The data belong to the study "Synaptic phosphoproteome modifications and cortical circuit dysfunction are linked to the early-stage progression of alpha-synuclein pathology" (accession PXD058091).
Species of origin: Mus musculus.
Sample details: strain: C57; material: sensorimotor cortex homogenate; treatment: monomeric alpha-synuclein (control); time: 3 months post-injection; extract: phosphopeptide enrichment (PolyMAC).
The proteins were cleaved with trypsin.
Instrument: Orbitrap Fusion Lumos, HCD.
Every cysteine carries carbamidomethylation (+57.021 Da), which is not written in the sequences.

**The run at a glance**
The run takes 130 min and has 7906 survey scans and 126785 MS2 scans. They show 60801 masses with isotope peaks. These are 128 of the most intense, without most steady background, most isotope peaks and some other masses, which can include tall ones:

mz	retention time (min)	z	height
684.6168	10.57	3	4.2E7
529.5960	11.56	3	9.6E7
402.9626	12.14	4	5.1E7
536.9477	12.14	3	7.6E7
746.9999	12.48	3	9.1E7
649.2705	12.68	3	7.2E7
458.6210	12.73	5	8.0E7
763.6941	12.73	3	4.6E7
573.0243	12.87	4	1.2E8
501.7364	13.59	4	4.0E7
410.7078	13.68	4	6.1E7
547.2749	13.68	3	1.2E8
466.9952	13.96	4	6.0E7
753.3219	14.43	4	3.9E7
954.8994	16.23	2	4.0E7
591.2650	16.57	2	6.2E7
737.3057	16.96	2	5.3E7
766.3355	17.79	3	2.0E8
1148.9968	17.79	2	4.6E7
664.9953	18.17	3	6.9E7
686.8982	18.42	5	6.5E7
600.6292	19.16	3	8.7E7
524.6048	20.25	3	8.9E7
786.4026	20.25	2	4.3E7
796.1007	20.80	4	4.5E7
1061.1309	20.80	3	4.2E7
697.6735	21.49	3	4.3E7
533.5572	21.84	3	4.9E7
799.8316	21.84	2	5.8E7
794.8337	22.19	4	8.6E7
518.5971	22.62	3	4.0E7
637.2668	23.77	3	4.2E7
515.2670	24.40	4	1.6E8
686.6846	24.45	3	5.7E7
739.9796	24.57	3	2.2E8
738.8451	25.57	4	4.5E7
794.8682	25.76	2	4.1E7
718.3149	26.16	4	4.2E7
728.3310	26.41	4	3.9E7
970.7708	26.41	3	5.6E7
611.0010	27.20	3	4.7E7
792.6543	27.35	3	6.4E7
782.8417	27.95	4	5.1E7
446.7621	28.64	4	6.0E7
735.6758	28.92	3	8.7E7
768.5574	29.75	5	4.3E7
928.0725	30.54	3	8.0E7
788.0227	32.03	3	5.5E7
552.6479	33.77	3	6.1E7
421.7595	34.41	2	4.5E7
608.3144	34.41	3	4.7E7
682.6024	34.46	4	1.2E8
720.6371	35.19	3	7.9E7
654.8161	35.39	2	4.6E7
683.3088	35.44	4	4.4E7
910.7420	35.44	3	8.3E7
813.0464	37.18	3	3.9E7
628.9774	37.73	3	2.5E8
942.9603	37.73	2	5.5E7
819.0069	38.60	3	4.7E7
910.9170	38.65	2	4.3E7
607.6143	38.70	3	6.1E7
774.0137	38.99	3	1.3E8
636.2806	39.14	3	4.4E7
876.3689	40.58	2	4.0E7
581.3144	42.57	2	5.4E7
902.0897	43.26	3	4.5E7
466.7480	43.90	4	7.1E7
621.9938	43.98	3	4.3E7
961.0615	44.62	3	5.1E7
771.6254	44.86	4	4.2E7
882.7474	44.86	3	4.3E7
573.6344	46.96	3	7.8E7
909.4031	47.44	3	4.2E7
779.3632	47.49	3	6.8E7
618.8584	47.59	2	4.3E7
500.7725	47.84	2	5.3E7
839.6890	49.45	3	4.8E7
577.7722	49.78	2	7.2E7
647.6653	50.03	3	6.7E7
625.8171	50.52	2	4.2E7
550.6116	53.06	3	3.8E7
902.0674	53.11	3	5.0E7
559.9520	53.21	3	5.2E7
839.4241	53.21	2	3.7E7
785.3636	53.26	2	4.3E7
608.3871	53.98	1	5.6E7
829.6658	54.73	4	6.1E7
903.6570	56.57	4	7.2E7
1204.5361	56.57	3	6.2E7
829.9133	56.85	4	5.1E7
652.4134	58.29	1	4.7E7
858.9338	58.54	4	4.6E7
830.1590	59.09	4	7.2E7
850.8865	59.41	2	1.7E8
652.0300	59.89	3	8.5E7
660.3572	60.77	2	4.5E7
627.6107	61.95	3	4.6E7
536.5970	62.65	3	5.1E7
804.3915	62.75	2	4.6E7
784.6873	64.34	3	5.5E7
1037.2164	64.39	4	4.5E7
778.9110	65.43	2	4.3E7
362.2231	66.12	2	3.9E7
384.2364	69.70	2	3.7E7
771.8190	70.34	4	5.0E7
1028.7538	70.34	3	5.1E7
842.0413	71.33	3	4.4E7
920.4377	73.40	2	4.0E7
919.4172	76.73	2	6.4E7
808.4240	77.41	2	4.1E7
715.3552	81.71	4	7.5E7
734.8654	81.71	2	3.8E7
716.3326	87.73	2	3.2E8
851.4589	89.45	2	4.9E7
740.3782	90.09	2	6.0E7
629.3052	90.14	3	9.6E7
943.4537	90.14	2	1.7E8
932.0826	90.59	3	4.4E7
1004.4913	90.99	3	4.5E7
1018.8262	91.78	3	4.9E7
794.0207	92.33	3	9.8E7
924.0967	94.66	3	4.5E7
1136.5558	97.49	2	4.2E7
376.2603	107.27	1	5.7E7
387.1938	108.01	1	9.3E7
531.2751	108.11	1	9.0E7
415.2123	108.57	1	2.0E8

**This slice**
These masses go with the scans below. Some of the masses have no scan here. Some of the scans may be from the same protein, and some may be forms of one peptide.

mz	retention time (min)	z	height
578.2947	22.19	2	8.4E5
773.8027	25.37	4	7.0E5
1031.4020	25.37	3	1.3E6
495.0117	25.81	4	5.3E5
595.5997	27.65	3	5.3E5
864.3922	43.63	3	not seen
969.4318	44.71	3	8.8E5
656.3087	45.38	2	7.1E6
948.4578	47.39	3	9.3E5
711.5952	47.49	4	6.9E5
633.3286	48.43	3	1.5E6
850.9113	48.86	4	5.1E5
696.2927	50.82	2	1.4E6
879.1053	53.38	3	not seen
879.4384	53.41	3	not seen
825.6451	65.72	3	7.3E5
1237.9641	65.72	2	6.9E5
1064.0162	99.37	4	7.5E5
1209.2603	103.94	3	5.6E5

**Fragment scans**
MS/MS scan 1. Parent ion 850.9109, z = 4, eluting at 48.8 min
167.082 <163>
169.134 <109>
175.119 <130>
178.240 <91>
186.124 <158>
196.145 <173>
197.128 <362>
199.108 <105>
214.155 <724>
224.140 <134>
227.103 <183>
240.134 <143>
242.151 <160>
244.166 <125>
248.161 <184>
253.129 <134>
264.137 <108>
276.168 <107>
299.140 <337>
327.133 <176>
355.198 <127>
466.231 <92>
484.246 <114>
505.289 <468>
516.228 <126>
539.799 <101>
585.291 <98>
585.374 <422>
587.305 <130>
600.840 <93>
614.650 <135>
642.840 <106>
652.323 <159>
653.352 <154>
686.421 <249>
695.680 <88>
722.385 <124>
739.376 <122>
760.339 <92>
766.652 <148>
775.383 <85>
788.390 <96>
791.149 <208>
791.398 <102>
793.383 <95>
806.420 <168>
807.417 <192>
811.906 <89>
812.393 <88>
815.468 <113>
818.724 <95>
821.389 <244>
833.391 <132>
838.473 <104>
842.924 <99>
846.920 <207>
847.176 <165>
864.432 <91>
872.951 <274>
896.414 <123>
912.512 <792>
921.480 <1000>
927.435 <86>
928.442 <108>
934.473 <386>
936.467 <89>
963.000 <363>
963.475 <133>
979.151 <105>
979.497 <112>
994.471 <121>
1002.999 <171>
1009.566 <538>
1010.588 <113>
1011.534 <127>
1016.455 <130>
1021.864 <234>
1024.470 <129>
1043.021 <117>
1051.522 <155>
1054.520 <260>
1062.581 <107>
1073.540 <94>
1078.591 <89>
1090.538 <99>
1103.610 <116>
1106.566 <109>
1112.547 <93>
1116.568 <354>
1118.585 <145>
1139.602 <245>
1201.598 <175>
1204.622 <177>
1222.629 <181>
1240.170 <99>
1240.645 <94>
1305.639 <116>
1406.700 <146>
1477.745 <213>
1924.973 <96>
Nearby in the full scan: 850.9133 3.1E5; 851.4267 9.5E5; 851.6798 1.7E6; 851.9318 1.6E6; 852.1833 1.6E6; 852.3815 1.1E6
Top candidate: VPS[Phospho]PKQDAIGKPPPSSTSAGNQS[Phospho]PPETPVLTR
Estimated probability: 0.85
Source protein: Protein kinase C binding protein 1 (Zmynd8, Q80Y82)
Annotation: 175.119 is y1 | 276.168 is y2 | 585.374 is y5 | 686.421 is y6 | 815.468 is y7 | 912.512 is y8 | 1009.566 is y9 | 505.289 is y9(2+) | 1406.700 is y27(2+) | 197.128 is b2 | 1201.598 is b11 | 963.475 is b19(2+) | 186.124 is y3-H2O(2+) | 1078.591 is y10-H3PO4 | 539.799 is y10-H3PO4(2+) | 994.471 is y19-H2O(2+) | 1002.999 is y20-H3PO4(2+) | 1051.522 is y21-H3PO4(2+) | 1103.610 is b11-H3PO4 | 600.840 is b12-H3PO4(2+) | 169.134 is a2 | 242.151 is internal-AIG | 466.231 is internal-PPPSS

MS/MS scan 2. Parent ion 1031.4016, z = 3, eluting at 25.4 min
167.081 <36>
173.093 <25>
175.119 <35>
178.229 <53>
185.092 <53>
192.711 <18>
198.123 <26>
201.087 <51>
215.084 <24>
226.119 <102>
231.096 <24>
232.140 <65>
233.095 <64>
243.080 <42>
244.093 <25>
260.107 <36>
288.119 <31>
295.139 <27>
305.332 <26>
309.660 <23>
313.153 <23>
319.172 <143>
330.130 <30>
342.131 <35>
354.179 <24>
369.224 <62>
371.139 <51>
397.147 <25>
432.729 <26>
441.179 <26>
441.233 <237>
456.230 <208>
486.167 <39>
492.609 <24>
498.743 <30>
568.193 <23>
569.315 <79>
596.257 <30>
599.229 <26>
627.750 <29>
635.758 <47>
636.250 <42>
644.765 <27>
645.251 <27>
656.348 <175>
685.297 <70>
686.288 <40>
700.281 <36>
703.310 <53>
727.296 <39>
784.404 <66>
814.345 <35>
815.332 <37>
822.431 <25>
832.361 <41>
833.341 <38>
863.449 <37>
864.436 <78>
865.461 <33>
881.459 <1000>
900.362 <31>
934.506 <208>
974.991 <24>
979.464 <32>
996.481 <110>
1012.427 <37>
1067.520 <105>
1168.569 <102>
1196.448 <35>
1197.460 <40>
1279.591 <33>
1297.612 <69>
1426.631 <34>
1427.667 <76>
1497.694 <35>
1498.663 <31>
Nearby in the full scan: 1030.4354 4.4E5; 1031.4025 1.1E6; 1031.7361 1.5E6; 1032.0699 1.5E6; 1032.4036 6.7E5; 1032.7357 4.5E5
Top candidate: EMQDKAES[Phospho]ES[Phospho]DGQAEETADPQSLHSGR
Estimated probability: 0.99
Source protein: Eukaryotic translation initiation factor 4 gamma 3 (Eif4g3, Q80XI3)
Annotation: 175.119 is y1 | 232.140 is y2 | 319.172 is y3 | 456.230 is y4 | 569.315 is y5 | 656.348 is y6 | 784.404 is y7 | 881.459 is y8 | 441.233 is y8(2+) | 996.481 is y9 | 498.743 is y9(2+) | 1067.520 is y10 | 1168.569 is y11 | 1297.612 is y12 | 1497.694 is y14 | 703.310 is b6 | 863.449 is y8-H2O | 864.436 is y8-NH3 | 979.464 is y9-NH3 | 1279.591 is y12-H2O | 243.080 is b2-H2O | 371.139 is b3-H2O | 486.167 is b4-H2O | 685.297 is b6-H2O | 686.288 is b6-NH3 | 814.345 is b7-H2O | 233.095 is a2 | 173.093 is internal-TA | 198.123 is internal-PQ-CO | 201.087 is internal-AE | 226.119 is internal-PQ | 231.096 is internal-ET | 244.093 is internal-QD | 260.107 is internal-MQ | 288.119 is internal-TAD | 295.139 is internal-PQS-H2O | 313.153 is internal-PQS | 330.130 is internal-AEE

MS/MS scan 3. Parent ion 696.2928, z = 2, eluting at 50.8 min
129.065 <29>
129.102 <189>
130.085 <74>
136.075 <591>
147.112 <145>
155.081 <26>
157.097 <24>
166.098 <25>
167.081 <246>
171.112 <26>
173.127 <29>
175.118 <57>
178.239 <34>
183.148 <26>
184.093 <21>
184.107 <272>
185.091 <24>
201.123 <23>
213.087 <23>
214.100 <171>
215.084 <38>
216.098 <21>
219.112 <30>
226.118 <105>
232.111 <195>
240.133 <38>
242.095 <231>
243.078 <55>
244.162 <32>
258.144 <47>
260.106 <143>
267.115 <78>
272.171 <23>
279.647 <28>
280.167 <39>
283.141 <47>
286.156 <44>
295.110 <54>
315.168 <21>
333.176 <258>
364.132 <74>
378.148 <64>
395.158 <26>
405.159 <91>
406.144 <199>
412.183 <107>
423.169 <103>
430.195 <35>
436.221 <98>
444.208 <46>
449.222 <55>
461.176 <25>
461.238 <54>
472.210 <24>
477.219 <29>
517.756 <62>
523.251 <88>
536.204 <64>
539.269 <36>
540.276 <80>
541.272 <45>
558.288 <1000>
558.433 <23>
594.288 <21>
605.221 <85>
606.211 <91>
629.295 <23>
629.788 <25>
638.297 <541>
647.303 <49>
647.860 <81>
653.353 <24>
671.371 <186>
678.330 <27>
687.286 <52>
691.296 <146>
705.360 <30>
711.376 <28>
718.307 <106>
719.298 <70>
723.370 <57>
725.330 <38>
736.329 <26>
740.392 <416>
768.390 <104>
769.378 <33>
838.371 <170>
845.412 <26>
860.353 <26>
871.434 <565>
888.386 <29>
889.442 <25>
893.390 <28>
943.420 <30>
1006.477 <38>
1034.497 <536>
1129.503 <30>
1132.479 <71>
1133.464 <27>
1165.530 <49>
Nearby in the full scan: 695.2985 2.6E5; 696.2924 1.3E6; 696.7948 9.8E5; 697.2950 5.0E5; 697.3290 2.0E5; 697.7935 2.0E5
Top candidate: QMYMS[Phospho]LPQGEK
Estimated probability: 0.99
Source protein: Glutamine synthetase (Glul, P15105)
Annotation: 147.112 is y1 | 333.176 is y3 | 461.238 is y4 | 558.288 is y5 | 279.647 is y5(2+) | 671.371 is y6 | 838.371 is y7 | 1132.479 is y9 | 260.106 is b2 | 423.169 is b3 | 129.102 is y1-H2O | 130.085 is y1-NH3 | 258.144 is y2-H2O | 315.168 is y3-H2O | 444.208 is y4-NH3 | 540.276 is y5-H2O | 653.353 is y6-H2O | 740.392 is y7-H3PO4 | 871.434 is y8-H3PO4 | 436.221 is y8-H3PO4(2+) | 1034.497 is y9-H3PO4 | 517.756 is y9-H3PO4(2+) | 1165.530 is y10-H3PO4 | 242.095 is b2-H2O | 243.078 is b2-NH3 | 405.159 is b3-H2O | 406.144 is b3-NH3 | 536.204 is b4-H2O | 232.111 is a2 | 647.303 is precursor-H3PO4(2+) | 687.286 is precursor-H2O(2+) | 226.118 is internal-PQ | 267.115 is internal-MY-CO | 283.141 is internal-PQG | 295.110 is internal-MY | 412.183 is internal-PQGE | 136.075 is imm Y

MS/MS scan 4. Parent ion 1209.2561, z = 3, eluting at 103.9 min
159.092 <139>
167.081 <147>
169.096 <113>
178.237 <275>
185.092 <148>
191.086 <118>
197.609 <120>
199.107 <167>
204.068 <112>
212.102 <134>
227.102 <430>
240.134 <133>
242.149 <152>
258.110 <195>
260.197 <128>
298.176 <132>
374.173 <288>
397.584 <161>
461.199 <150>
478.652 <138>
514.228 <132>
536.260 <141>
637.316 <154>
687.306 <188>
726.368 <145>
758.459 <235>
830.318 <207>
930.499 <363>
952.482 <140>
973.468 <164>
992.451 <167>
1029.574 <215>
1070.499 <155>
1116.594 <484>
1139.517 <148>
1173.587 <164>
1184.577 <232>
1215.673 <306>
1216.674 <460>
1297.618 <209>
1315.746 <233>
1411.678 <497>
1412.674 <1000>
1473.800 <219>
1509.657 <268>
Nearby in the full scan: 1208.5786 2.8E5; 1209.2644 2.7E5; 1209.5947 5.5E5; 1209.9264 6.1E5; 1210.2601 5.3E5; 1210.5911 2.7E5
Top candidate: T[Phospho]GSESSRPNTALLDPSSPEFSAVVSVGDWLQAIK
Estimated probability: 0.25
Alternative assignments: TGS[Phospho]ESSRPNTALLDPSSPEFSAVVSVGDWLQAIK (confidence 0.20); TGSES[Phospho]SRPNTALLDPSSPEFSAVVSVGDWLQAIK (confidence 0.20); TGSESS[Phospho]RPNTALLDPSSPEFSAVVSVGDWLQAIK (confidence 0.15)
Source protein: Ephrin type-A receptor 4 (Epha4, Q03137)
Annotation (best match): 260.197 is y2 | 758.459 is y6 | 930.499 is y8 | 1029.574 is y9 | 1116.594 is y10 | 1215.673 is y11 | 1509.657 is b14 | 687.306 is b7-H3PO4 | 1411.678 is b14-H3PO4 | 374.173 is internal-PEF | 461.199 is internal-SPEF | 159.092 is imm W

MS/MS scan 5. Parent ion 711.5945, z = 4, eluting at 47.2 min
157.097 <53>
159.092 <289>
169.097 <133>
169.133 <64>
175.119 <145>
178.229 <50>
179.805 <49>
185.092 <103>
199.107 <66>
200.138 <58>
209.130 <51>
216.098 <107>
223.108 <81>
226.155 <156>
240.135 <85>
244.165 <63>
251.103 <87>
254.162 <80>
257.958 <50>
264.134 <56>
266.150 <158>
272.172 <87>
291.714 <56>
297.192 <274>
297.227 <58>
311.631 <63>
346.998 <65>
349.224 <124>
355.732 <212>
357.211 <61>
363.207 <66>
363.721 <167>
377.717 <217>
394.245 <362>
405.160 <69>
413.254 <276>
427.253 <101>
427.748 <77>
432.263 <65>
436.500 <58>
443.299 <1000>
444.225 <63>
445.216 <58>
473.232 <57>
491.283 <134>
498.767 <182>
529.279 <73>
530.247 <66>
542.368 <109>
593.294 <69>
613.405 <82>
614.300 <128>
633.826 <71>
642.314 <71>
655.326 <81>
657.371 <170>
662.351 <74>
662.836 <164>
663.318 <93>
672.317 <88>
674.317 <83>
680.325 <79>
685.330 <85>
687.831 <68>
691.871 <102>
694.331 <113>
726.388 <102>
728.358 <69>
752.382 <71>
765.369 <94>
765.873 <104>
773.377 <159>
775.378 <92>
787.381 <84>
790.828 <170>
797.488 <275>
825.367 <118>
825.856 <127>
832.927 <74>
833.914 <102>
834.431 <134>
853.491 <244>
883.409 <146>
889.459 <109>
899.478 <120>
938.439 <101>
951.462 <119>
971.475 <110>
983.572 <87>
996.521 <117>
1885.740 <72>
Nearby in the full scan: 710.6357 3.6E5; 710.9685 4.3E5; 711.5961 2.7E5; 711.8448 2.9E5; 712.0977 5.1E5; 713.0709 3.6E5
Top candidate: KPPAPPS[Phospho]PVQSQS[Phospho]PSTNWSPAVPAKK
Estimated probability: 0.95
Source protein: Serine/arginine repetitive matrix protein 1 (Srrm1, Q52KI8)
Annotation: 443.299 is y4 | 542.368 is y5 | 613.405 is y6 | 355.732 is y7(2+) | 797.488 is y8 | 983.572 is y9 | 691.871 is y13(2+) | 775.378 is y14(2+) | 226.155 is b2 | 394.245 is b4 | 951.462 is b9 | 726.388 is y14-H3PO4(2+) | 938.439 is y17-NH3(2+) | 209.130 is b2-NH3 | 657.371 is b7-H3PO4 | 377.717 is b8-H3PO4(2+) | 853.491 is b9-H3PO4 | 427.253 is b9-H3PO4(2+) | 491.283 is b10-H3PO4(2+) | 266.150 is internal-PPA | 297.192 is internal-PAK | 159.092 is imm W

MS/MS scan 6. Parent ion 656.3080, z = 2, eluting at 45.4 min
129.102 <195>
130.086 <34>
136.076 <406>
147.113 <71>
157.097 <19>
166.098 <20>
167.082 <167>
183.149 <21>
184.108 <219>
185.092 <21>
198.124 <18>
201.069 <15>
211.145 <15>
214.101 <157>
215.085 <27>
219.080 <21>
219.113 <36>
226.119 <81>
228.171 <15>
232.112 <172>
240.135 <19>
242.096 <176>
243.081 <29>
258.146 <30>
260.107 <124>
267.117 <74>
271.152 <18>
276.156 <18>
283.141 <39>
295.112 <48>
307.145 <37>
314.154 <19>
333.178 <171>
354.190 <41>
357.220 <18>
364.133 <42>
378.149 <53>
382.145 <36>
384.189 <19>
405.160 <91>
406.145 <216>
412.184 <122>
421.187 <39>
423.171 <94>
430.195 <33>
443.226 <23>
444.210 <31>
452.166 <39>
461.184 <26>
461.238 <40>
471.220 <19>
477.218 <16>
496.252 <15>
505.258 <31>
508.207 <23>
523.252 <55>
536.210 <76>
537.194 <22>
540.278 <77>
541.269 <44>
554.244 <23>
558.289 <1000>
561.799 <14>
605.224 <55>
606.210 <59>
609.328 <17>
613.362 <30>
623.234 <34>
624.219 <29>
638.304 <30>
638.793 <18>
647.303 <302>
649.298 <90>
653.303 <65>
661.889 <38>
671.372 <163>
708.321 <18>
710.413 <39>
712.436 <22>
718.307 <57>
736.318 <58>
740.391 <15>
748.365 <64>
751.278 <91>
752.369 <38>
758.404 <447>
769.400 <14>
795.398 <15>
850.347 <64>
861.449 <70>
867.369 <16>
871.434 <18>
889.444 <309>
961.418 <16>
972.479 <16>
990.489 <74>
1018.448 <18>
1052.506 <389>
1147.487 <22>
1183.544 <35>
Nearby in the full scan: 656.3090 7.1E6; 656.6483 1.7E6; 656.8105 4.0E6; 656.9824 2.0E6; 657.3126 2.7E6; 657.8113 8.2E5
Relative to scan 3, this peptide measures about 79.97 Da lighter. Shared peaks include that scan's b2, b3, y1, y3, y4, y5 and y6. Moved by the same mass: scan 3's y7 to 758.404, y9 to 1052.506.
Top candidate: QMYMSLPQGEK
Estimated probability: 0.99
Source protein: Glutamine synthetase (Glul, P15105)
Annotation: 147.113 is y1 | 276.156 is y2 | 333.178 is y3 | 461.238 is y4 | 558.289 is y5 | 671.372 is y6 | 758.404 is y7 | 889.444 is y8 | 1052.506 is y9 | 1183.544 is y10 | 260.107 is b2 | 423.171 is b3 | 129.102 is y1-H2O | 130.086 is y1-NH3 | 258.146 is y2-H2O | 443.226 is y4-H2O | 444.210 is y4-NH3 | 540.278 is y5-H2O | 740.391 is y7-H2O | 871.434 is y8-H2O | 242.096 is b2-H2O | 243.081 is b2-NH3 | 405.160 is b3-H2O | 406.145 is b3-NH3 | 623.234 is b5-H2O | 624.219 is b5-NH3 | 736.318 is b6-H2O | 1018.448 is b9-H2O | 1147.487 is b10-H2O | 232.112 is a2 | 647.303 is precursor-H2O(2+) | 183.149 is internal-LP-CO | 198.124 is internal-PQ-CO | 201.069 is internal-MS-H2O | 211.145 is internal-LP | 219.080 is internal-MS | 226.119 is internal-PQ | 267.117 is internal-MY-CO | 283.141 is internal-PQG | 295.112 is internal-MY | 364.133 is internal-YMS-H2O | 382.145 is internal-YMS | 412.184 is internal-PQGE | 136.076 is imm Y

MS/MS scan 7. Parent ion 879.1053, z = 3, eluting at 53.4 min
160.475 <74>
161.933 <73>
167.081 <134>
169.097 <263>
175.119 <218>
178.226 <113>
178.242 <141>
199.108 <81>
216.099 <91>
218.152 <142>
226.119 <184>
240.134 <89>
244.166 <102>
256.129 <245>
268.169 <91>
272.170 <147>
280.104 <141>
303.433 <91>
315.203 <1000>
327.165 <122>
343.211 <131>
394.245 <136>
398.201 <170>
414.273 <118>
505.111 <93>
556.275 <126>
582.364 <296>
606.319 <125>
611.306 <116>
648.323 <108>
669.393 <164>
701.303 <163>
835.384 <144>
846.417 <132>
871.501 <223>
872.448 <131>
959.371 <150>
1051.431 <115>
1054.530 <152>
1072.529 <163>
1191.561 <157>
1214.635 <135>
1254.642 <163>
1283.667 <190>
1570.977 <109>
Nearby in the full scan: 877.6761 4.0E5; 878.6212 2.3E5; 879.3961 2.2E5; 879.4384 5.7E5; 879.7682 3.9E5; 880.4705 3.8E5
Top candidate: KPPAPPSPVQSQS[Phospho]PSTNWSPAVPAK
Estimated probability: 0.65
Alternative assignments: KPPAPPSPVQS[Phospho]QSPSTNWSPAVPAK (confidence 0.15)
Source protein: Serine/arginine repetitive matrix protein 1 (Srrm1, Q52KI8), if the peptide is right
Annotation (best match): 218.152 is y2 | 315.203 is y3 | 414.273 is y4 | 582.364 is y6 | 669.393 is y7 | 1254.642 is y12 | 394.245 is b4 | 871.501 is b9 | 1214.635 is b12 | 1072.529 is y21-H3PO4(2+) | 1283.667 is b13-H3PO4 | 256.129 is internal-SPA

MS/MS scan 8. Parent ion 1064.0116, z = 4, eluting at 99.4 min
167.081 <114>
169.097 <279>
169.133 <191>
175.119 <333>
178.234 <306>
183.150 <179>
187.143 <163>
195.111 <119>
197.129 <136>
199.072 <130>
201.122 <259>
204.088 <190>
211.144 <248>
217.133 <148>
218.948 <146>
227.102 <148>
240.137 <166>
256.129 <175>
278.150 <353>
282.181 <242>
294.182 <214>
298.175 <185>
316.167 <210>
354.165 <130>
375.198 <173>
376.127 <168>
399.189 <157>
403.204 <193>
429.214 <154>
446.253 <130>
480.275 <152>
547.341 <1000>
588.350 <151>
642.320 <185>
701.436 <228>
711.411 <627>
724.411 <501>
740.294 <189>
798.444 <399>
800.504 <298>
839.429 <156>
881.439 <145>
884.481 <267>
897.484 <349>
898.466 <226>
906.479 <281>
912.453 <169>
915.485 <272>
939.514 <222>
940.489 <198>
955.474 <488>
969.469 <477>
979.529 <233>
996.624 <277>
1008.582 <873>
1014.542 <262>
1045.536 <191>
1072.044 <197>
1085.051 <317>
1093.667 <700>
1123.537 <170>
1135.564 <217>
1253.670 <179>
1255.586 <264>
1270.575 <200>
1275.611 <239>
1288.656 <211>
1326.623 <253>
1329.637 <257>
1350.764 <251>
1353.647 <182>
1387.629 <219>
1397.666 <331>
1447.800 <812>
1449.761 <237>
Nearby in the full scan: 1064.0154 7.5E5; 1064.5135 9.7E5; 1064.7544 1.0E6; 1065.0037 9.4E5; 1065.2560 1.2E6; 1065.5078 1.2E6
Top candidate: VECTPTPIAPSMLPAFS[Phospho]PAPPTPPTS[Phospho]PPCPPVVLSAAIAR isolated at M+1
Estimated probability: 0.35
Alternative assignments: VECTPTPIAPSMLPAFSPAPPT[Phospho]PPTS[Phospho]PPCPPVVLSAAIAR isolated at M+1 (confidence 0.20); VECTPTPIAPSMLPAFS[Phospho]PAPPT[Phospho]PPTSPPCPPVVLSAAIAR isolated at M+1 (confidence 0.10); VECTPTPIAPS[Phospho]MLPAFS[Phospho]PAPPTPPTSPPCPPVVLSAAIAR isolated at M+1 (confidence 0.05)
Source protein: Eukaryotic translation initiation factor 4 gamma 3 (Eif4g3, Q80XI3), if the peptide is right
Annotation (best match): 175.119 is y1 | 588.350 is y6 | 701.436 is y7 | 800.504 is y8 | 996.624 is y10 | 1093.667 is y11 | 547.341 is y11(2+) | 1350.764 is y13 | 1447.800 is y14 | 724.411 is y14(2+) | 955.474 is y18(2+) | 969.469 is b9 | 1397.666 is b13 | 906.479 is y18-H3PO4(2+) | 1045.536 is y20-H2O(2+) | 1135.564 is b11-H2O | 201.122 is a2 | 256.129 is internal-APS | 282.181 is internal-PIA | 294.182 is internal-PPV | 316.167 is internal-PAF

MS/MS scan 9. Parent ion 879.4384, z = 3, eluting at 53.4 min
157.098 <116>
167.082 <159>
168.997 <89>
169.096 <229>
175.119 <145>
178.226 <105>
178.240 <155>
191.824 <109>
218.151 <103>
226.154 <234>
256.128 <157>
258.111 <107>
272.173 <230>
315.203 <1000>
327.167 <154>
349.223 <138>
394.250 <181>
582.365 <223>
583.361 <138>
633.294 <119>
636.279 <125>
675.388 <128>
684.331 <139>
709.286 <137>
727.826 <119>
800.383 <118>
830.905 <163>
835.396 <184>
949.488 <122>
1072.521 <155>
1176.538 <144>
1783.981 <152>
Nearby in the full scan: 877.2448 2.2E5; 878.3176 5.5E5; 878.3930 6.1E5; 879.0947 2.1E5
Top candidate: KPPAPPSPVQSQSPSTNWS[Phospho]PAVPAK isolated at M+1
Estimated probability: 0.55
Alternative assignments: KPPAPPSPVQSQS[Phospho]PSTNWSPAVPAK isolated at M+1 (confidence 0.20); KPPAPPSPVQSQSPS[Phospho]TNWSPAVPAK isolated at M+1 (confidence 0.05)
Source protein: Serine/arginine repetitive matrix protein 1 (Srrm1, Q52KI8), if the peptide is right
Annotation (best match): 218.151 is y2 | 315.203 is y3 | 582.365 is y6 | 226.154 is b2 | 394.250 is b4 | 675.388 is b7

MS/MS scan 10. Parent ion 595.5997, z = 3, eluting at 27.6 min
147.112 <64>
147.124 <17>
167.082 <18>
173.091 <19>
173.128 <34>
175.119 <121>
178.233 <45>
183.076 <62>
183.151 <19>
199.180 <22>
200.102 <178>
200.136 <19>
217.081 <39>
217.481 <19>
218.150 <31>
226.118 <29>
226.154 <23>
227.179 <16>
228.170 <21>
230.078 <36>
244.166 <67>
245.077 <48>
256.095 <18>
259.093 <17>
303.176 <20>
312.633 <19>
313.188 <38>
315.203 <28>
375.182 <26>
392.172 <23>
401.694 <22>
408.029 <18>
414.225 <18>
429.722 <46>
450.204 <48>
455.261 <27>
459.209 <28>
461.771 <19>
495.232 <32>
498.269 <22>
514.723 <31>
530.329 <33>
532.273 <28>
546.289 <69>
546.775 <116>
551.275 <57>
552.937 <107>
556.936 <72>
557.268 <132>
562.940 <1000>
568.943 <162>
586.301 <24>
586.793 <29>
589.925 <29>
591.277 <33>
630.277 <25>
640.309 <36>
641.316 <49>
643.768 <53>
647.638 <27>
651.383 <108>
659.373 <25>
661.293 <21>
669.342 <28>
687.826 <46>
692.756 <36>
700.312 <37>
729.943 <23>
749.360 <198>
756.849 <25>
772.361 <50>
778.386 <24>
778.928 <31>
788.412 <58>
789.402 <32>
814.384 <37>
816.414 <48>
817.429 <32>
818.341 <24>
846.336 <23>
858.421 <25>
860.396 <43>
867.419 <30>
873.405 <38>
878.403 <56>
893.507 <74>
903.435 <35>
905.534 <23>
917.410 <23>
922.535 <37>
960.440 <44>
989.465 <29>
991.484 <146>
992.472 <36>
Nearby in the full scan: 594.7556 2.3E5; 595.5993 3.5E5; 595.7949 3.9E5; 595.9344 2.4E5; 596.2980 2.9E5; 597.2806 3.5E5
Top candidate: RSS[Phospho]GREEDEEELLR
Estimated probability: 0.60
Alternative assignments: RS[Phospho]SGREEDEEELLR (confidence 0.40)
Source protein: Actin-binding LIM protein 1 (Ablim1, Q8K4G5)
Annotation (best match): 175.119 is y1 | 530.329 is y4 | 659.373 is y5 | 788.412 is y6 | 903.435 is y7 | 687.826 is y11(2+) | 312.633 is b5(2+) | 692.756 is b11(2+) | 450.204 is b8-H3PO4(2+) | 514.723 is b9-H3PO4(2+) | 643.768 is b11-H3PO4(2+) | 700.312 is b12-H3PO4(2+) | 756.849 is b13-H3PO4(2+) | 562.940 is precursor-H3PO4(3+) | 589.925 is precursor-NH3(3+)

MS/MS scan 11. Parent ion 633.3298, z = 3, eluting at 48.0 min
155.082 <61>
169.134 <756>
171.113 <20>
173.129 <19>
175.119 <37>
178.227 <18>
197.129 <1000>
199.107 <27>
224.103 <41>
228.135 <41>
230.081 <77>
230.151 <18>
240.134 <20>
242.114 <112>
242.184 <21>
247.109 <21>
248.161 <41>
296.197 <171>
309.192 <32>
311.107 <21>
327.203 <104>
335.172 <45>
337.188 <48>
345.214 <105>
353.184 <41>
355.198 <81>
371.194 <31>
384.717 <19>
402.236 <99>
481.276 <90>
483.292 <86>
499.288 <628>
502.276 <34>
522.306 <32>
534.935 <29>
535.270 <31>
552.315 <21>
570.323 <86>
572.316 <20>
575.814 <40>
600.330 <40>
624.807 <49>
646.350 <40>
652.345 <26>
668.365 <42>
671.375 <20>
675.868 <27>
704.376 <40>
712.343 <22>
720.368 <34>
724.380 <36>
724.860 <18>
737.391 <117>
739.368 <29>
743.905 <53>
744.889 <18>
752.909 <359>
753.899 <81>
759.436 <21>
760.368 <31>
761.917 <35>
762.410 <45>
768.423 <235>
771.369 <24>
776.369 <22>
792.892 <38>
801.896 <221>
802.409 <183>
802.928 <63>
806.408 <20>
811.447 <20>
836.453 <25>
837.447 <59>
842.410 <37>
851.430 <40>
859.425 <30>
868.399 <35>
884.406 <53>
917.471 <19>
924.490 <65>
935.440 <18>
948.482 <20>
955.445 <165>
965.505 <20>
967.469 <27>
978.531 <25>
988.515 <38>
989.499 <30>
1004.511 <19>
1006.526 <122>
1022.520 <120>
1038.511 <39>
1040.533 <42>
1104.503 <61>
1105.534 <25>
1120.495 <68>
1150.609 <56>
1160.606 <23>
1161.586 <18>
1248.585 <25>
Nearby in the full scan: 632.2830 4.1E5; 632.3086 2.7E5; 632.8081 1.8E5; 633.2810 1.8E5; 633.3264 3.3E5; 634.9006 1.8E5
Top candidate: PVVPGSLKGQS[Phospho]PTAPGPTK
Estimated probability: 0.99
Source protein: Microtubule-associated protein 6 (Map6, Q7TSJ2)
Annotation: 248.161 is y2 | 345.214 is y3 | 402.236 is y4 | 499.288 is y5 | 570.323 is y6 | 671.375 is y7 | 768.423 is y8 | 384.717 is y8(2+) | 935.440 is y9 | 1120.495 is y11 | 1248.585 is y12 | 624.807 is y12(2+) | 724.860 is y14(2+) | 801.896 is y16(2+) | 534.935 is y16(3+) | 851.430 is y17(2+) | 197.129 is b2 | 296.197 is b3 | 230.151 is y2-H2O | 327.203 is y3-H2O | 481.276 is y5-H2O | 552.315 is y6-H2O | 837.447 is y9-H3PO4 | 965.505 is y10-H3PO4 | 1022.520 is y11-H3PO4 | 1150.609 is y12-H3PO4 | 575.814 is y12-H3PO4(2+) | 675.868 is y14-H3PO4(2+) | 704.376 is y15-H3PO4(2+) | 752.909 is y16-H3PO4(2+) | 792.892 is y16-H2O(2+) | 842.410 is y17-H2O(2+) | 169.134 is a2 | 155.082 is internal-PG | 171.113 is internal-PT-CO | 199.107 is internal-PT | 224.103 is internal-PGS-H2O | 242.114 is internal-PGS | 353.184 is internal-PGPT | 355.198 is internal-PGSL | 483.292 is internal-PGSLK | 535.270 is y16(3+) iso1

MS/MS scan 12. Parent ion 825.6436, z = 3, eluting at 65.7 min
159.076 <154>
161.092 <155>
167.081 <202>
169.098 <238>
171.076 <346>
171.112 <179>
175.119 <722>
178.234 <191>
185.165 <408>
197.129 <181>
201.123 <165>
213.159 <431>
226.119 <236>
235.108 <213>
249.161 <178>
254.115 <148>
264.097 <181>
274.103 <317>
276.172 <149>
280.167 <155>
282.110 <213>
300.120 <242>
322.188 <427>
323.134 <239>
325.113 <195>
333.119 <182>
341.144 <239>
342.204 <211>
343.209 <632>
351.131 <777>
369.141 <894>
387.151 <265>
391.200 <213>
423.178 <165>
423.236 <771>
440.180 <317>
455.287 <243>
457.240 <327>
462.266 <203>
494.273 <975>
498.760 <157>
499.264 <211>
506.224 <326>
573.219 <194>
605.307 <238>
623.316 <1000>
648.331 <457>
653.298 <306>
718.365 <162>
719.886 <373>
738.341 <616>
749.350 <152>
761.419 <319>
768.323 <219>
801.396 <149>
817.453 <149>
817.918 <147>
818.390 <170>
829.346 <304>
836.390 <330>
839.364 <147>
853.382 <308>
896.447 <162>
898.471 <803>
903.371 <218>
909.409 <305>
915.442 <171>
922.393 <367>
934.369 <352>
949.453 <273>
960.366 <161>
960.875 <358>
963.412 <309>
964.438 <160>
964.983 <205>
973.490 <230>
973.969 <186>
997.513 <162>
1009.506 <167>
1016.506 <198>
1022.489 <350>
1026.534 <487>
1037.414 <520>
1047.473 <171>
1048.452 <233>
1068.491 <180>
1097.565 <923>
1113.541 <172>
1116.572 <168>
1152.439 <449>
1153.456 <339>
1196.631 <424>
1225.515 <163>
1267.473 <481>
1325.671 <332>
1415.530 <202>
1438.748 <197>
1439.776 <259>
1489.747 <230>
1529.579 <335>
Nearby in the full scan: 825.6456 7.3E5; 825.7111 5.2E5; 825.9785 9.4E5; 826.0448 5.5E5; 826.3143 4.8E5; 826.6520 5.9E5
Top candidate: [Gln->pyro-Glu]-QSTSADFKDFDDDS[Phospho]DDEATFR
Estimated probability: 0.99
Source protein: Poly(A) binding protein, cytoplasmic 1-like 2A (Pabpc1l2a, A0ABA7IW68)
Annotation: 175.119 is y1 | 322.188 is y2 | 423.236 is y3 | 494.273 is y4 | 623.316 is y5 | 738.341 is y6 | 853.382 is y7 | 300.120 is b3 | 387.151 is b4 | 573.219 is b6 | 963.412 is b9 | 1225.515 is b11 | 605.307 is y5-H2O | 922.393 is y8-H3PO4 | 1037.414 is y9-H3PO4 | 1152.439 is y10-H3PO4 | 1267.473 is y11-H3PO4 | 1529.579 is y13-H3PO4 | 829.346 is y14-H3PO4(2+) | 282.110 is b3-H2O | 369.141 is b4-H2O | 440.180 is b5-H2O | 171.076 is a2 | 274.103 is internal-SAD | 391.200 is internal-DFK | 506.224 is internal-DFKD
Likely also present: LVLEVAQHLGESTVR, charge 2, m/z 825.96; its peaks: 213.159 is b2 | 455.287 is b4 | 462.266 is y4 | 648.331 is y6 | 761.419 is y7 | 898.471 is y8 | 1026.534 is y9 | 1097.565 is y10

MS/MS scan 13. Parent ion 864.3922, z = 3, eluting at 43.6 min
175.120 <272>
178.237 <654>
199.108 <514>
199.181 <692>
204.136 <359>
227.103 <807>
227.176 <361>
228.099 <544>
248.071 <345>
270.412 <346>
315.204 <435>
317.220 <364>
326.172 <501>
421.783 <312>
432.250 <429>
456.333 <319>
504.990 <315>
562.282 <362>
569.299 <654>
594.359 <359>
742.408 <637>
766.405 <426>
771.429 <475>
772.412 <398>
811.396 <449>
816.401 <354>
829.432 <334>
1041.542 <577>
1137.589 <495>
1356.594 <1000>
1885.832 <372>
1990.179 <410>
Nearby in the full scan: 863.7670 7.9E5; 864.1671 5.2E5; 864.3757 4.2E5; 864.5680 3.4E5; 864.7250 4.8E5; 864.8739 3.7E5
Top candidate: LLNS[Phospho]TNRDDEDTPPNSPNVDLGK
Estimated probability: 0.55
Alternative assignments: LLNST[Phospho]NRDDEDTPPNSPNVDLGK (confidence 0.25); LLNSTNRDDEDT[Phospho]PPNSPNVDLGK (confidence 0.10)
Source protein: FYVE, RhoGEF and PH domain-containing protein 1 (Fgd1, P52734)
Annotation (best match): 204.136 is y2 | 317.220 is y3 | 432.250 is y4 | 742.408 is y7 | 829.432 is y8 | 1137.589 is y11 | 569.299 is y11(2+) | 227.176 is b2 | 1356.594 is b12-H3PO4 | 199.181 is a2

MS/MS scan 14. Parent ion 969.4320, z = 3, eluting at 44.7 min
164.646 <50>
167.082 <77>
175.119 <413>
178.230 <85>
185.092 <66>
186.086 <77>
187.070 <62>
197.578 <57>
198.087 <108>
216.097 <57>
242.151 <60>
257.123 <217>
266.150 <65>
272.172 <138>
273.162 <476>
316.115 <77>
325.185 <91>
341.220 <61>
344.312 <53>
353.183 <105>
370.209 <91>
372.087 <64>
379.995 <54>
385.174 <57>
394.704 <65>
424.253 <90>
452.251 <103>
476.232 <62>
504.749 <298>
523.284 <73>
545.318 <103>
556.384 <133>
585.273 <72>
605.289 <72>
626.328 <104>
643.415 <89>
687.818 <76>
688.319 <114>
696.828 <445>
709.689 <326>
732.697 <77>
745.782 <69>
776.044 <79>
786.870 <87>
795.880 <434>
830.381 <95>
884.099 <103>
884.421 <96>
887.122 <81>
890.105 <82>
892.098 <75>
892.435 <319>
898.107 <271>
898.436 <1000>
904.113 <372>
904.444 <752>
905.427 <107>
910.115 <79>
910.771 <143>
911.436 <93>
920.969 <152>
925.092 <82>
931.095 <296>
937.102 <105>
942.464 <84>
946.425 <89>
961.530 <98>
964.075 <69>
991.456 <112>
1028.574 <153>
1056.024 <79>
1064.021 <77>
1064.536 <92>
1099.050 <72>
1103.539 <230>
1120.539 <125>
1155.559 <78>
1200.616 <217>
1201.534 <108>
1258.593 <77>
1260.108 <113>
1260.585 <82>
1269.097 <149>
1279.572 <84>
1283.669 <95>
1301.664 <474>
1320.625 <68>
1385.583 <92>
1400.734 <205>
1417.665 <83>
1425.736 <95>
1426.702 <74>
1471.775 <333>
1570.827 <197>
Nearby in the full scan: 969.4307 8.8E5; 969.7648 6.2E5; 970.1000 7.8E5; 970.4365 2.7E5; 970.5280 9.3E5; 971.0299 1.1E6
Top candidate: QSLGES[Phospho]PRTLS[Phospho]PTPSAEGYQDVRDR
Estimated probability: 0.60
Alternative assignments: QS[Phospho]LGESPRTLS[Phospho]PTPSAEGYQDVRDR (confidence 0.10); QSLGES[Phospho]PRTLSPT[Phospho]PSAEGYQDVRDR (confidence 0.05)
Source protein: Actin-binding LIM protein 1 (Ablim1, Q8K4G5), if the peptide is right
Annotation (best match): 175.119 is y1 | 545.318 is y4 | 273.162 is y4(2+) | 394.704 is y6(2+) | 476.232 is y7(2+) | 504.749 is y8(2+) | 696.828 is y12(2+) | 795.880 is y14(2+) | 216.097 is b2 | 991.456 is y8-NH3 | 687.818 is y12-H2O(2+) | 688.319 is y12-NH3(2+) | 786.870 is y14-H2O(2+) | 830.381 is y15-H3PO4(2+) | 1064.021 is y19-H3PO4(2+) | 198.087 is b2-H2O | 385.174 is internal-PSAE

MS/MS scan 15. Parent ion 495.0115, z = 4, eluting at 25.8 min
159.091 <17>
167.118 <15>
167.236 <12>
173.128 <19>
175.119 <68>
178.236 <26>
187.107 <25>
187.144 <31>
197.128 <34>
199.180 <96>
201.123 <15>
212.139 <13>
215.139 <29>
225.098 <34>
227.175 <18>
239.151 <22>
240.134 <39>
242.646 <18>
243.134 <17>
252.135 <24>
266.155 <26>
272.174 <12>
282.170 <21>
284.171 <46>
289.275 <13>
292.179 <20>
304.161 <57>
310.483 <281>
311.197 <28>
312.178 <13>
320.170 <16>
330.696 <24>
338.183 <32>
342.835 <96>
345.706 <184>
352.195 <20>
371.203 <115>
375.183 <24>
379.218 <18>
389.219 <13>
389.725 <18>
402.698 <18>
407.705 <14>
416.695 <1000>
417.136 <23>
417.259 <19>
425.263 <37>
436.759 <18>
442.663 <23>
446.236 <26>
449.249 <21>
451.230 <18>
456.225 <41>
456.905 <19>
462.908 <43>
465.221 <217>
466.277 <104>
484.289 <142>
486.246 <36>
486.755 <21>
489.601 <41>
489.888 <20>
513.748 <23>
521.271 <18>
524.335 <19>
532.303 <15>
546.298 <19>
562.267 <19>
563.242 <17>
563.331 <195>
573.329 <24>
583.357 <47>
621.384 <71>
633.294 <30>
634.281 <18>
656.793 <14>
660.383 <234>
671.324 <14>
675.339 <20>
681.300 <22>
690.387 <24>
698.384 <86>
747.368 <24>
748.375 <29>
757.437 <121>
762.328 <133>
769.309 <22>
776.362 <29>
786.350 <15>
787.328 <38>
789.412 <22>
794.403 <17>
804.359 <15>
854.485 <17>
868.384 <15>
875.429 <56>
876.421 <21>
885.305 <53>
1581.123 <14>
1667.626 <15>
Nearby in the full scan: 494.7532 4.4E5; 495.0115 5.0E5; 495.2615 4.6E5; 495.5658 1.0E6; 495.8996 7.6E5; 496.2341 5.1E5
Top candidate: RRSPS[Phospho]PAPPPPPPPPPPR
Estimated probability: 0.70
Alternative assignments: RRS[Phospho]PSPAPPPPPPPPPPR (confidence 0.30)
Source protein: Serine/arginine repetitive matrix protein 1 (Srrm1, Q52KI8)
Annotation (best match): 175.119 is y1 | 272.174 is y2 | 466.277 is y4 | 563.331 is y5 | 282.170 is y5(2+) | 660.383 is y6 | 330.696 is y6(2+) | 757.437 is y7 | 379.218 is y7(2+) | 854.485 is y8 | 573.329 is y11(2+) | 416.695 is b7(2+) | 465.221 is b8(2+) | 310.483 is b8(3+) | 513.748 is b9(2+) | 342.835 is b9(3+) | 562.267 is b10(2+) | 375.183 is b10(3+) | 352.195 is y3-NH3 | 449.249 is y4-NH3 | 546.298 is y5-NH3 | 747.368 is b14-H2O(2+) | 389.219 is internal-PPPP

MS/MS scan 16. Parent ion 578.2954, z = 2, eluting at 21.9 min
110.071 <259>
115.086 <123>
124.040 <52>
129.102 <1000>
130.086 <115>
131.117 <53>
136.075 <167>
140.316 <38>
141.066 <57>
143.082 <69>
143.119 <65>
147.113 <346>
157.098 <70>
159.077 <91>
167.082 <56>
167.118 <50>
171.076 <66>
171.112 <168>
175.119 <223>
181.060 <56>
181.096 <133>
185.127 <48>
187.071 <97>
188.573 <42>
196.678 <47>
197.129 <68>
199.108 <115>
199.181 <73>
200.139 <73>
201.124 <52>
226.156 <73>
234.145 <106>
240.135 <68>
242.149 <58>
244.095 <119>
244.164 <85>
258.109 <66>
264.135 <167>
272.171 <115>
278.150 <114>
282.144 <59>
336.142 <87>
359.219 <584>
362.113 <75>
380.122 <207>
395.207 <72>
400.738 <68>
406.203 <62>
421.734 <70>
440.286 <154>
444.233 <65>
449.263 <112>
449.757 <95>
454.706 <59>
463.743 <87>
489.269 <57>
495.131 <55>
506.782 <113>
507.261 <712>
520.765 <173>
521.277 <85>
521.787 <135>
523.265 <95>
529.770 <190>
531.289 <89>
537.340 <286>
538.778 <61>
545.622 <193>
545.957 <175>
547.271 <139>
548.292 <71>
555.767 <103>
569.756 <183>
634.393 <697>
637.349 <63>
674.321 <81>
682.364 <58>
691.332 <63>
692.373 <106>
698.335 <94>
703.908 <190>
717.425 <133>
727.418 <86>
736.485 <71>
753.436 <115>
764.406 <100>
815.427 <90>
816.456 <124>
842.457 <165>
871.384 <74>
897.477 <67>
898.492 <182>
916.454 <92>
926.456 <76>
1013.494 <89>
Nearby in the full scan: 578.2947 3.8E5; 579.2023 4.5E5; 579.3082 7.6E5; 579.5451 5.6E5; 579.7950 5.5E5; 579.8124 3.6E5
Top candidate: AAPTT[Phospho]PPPPVK
Estimated probability: 0.98
Source protein: NCK-interacting protein with SH3 domain (Nckipsd, Q9ESJ4)
Annotation: 147.113 is y1 | 440.286 is y4 | 537.340 is y5 | 634.393 is y6 | 916.454 is y8 | 507.261 is y9(2+) | 143.082 is b2 | 240.135 is b3 | 129.102 is y1-H2O | 130.086 is y1-NH3 | 717.425 is y7-H3PO4 | 359.219 is y7-H3PO4(2+) | 521.277 is b6-H3PO4 | 115.086 is a2 | 362.113 is internal-PTT[Phospho]-H2O | 380.122 is internal-PTT[Phospho]

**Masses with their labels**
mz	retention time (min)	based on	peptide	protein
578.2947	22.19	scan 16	AAPTT[Phospho]PPPPVK	Nckipsd
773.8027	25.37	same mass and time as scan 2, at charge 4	EMQDKAES[Phospho]ES[Phospho]DGQAEETADPQSLHSGR	Eif4g3
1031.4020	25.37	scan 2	EMQDKAES[Phospho]ES[Phospho]DGQAEETADPQSLHSGR	Eif4g3
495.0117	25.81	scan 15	RRSPS[Phospho]PAPPPPPPPPPPR (site uncertain)	Srrm1
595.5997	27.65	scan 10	RSS[Phospho]GREEDEEELLR (site uncertain)	Ablim1
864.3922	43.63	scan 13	LLNS[Phospho]TNRDDEDTPPNSPNVDLGK (site uncertain)	Fgd1
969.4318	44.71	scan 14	QSLGES[Phospho]PRTLS[Phospho]PTPSAEGYQDVRDR (uncertain)	Ablim1, if the peptide is right
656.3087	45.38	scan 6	QMYMSLPQGEK	Glul
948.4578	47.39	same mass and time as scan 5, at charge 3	KPPAPPS[Phospho]PVQSQS[Phospho]PSTNWSPAVPAKK	Srrm1
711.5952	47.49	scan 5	KPPAPPS[Phospho]PVQSQS[Phospho]PSTNWSPAVPAKK	Srrm1
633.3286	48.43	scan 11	PVVPGSLKGQS[Phospho]PTAPGPTK	Map6
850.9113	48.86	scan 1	VPS[Phospho]PKQDAIGKPPPSSTSAGNQS[Phospho]PPETPVLTR	Zmynd8
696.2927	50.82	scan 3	QMYMS[Phospho]LPQGEK	Glul
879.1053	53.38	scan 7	KPPAPPSPVQSQS[Phospho]PSTNWSPAVPAK (uncertain)	Srrm1, if the peptide is right
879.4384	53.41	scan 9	KPPAPPSPVQSQSPSTNWS[Phospho]PAVPAK isolated at M+1 (uncertain)	Srrm1, if the peptide is right
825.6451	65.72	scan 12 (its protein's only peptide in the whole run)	[Gln->pyro-Glu]-QSTSADFKDFDDDS[Phospho]DDEATFR	Pabpc1l2a (rests on one peptide)
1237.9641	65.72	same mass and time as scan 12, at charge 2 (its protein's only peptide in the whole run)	[Gln->pyro-Glu]-QSTSADFKDFDDDS[Phospho]DDEATFR	Pabpc1l2a (rests on one peptide)
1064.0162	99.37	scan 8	VECTPTPIAPSMLPAFS[Phospho]PAPPTPPTS[Phospho]PPCPPVVLSAAIAR isolated at M+1 (only a guess)	Eif4g3, if the peptide is right
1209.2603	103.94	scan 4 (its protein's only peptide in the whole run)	T[Phospho]GSESSRPNTALLDPSSPEFSAVVSVGDWLQAIK (site uncertain)	Epha4 (rests on one peptide)

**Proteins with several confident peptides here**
- Scans 5 and 15: 2 peptides of Serine/arginine repetitive matrix protein 1 (Srrm1, Q52KI8). These scans cover residues 570-587 and 804-829 of its 946 residues. Scans 7 and 9 may belong here too.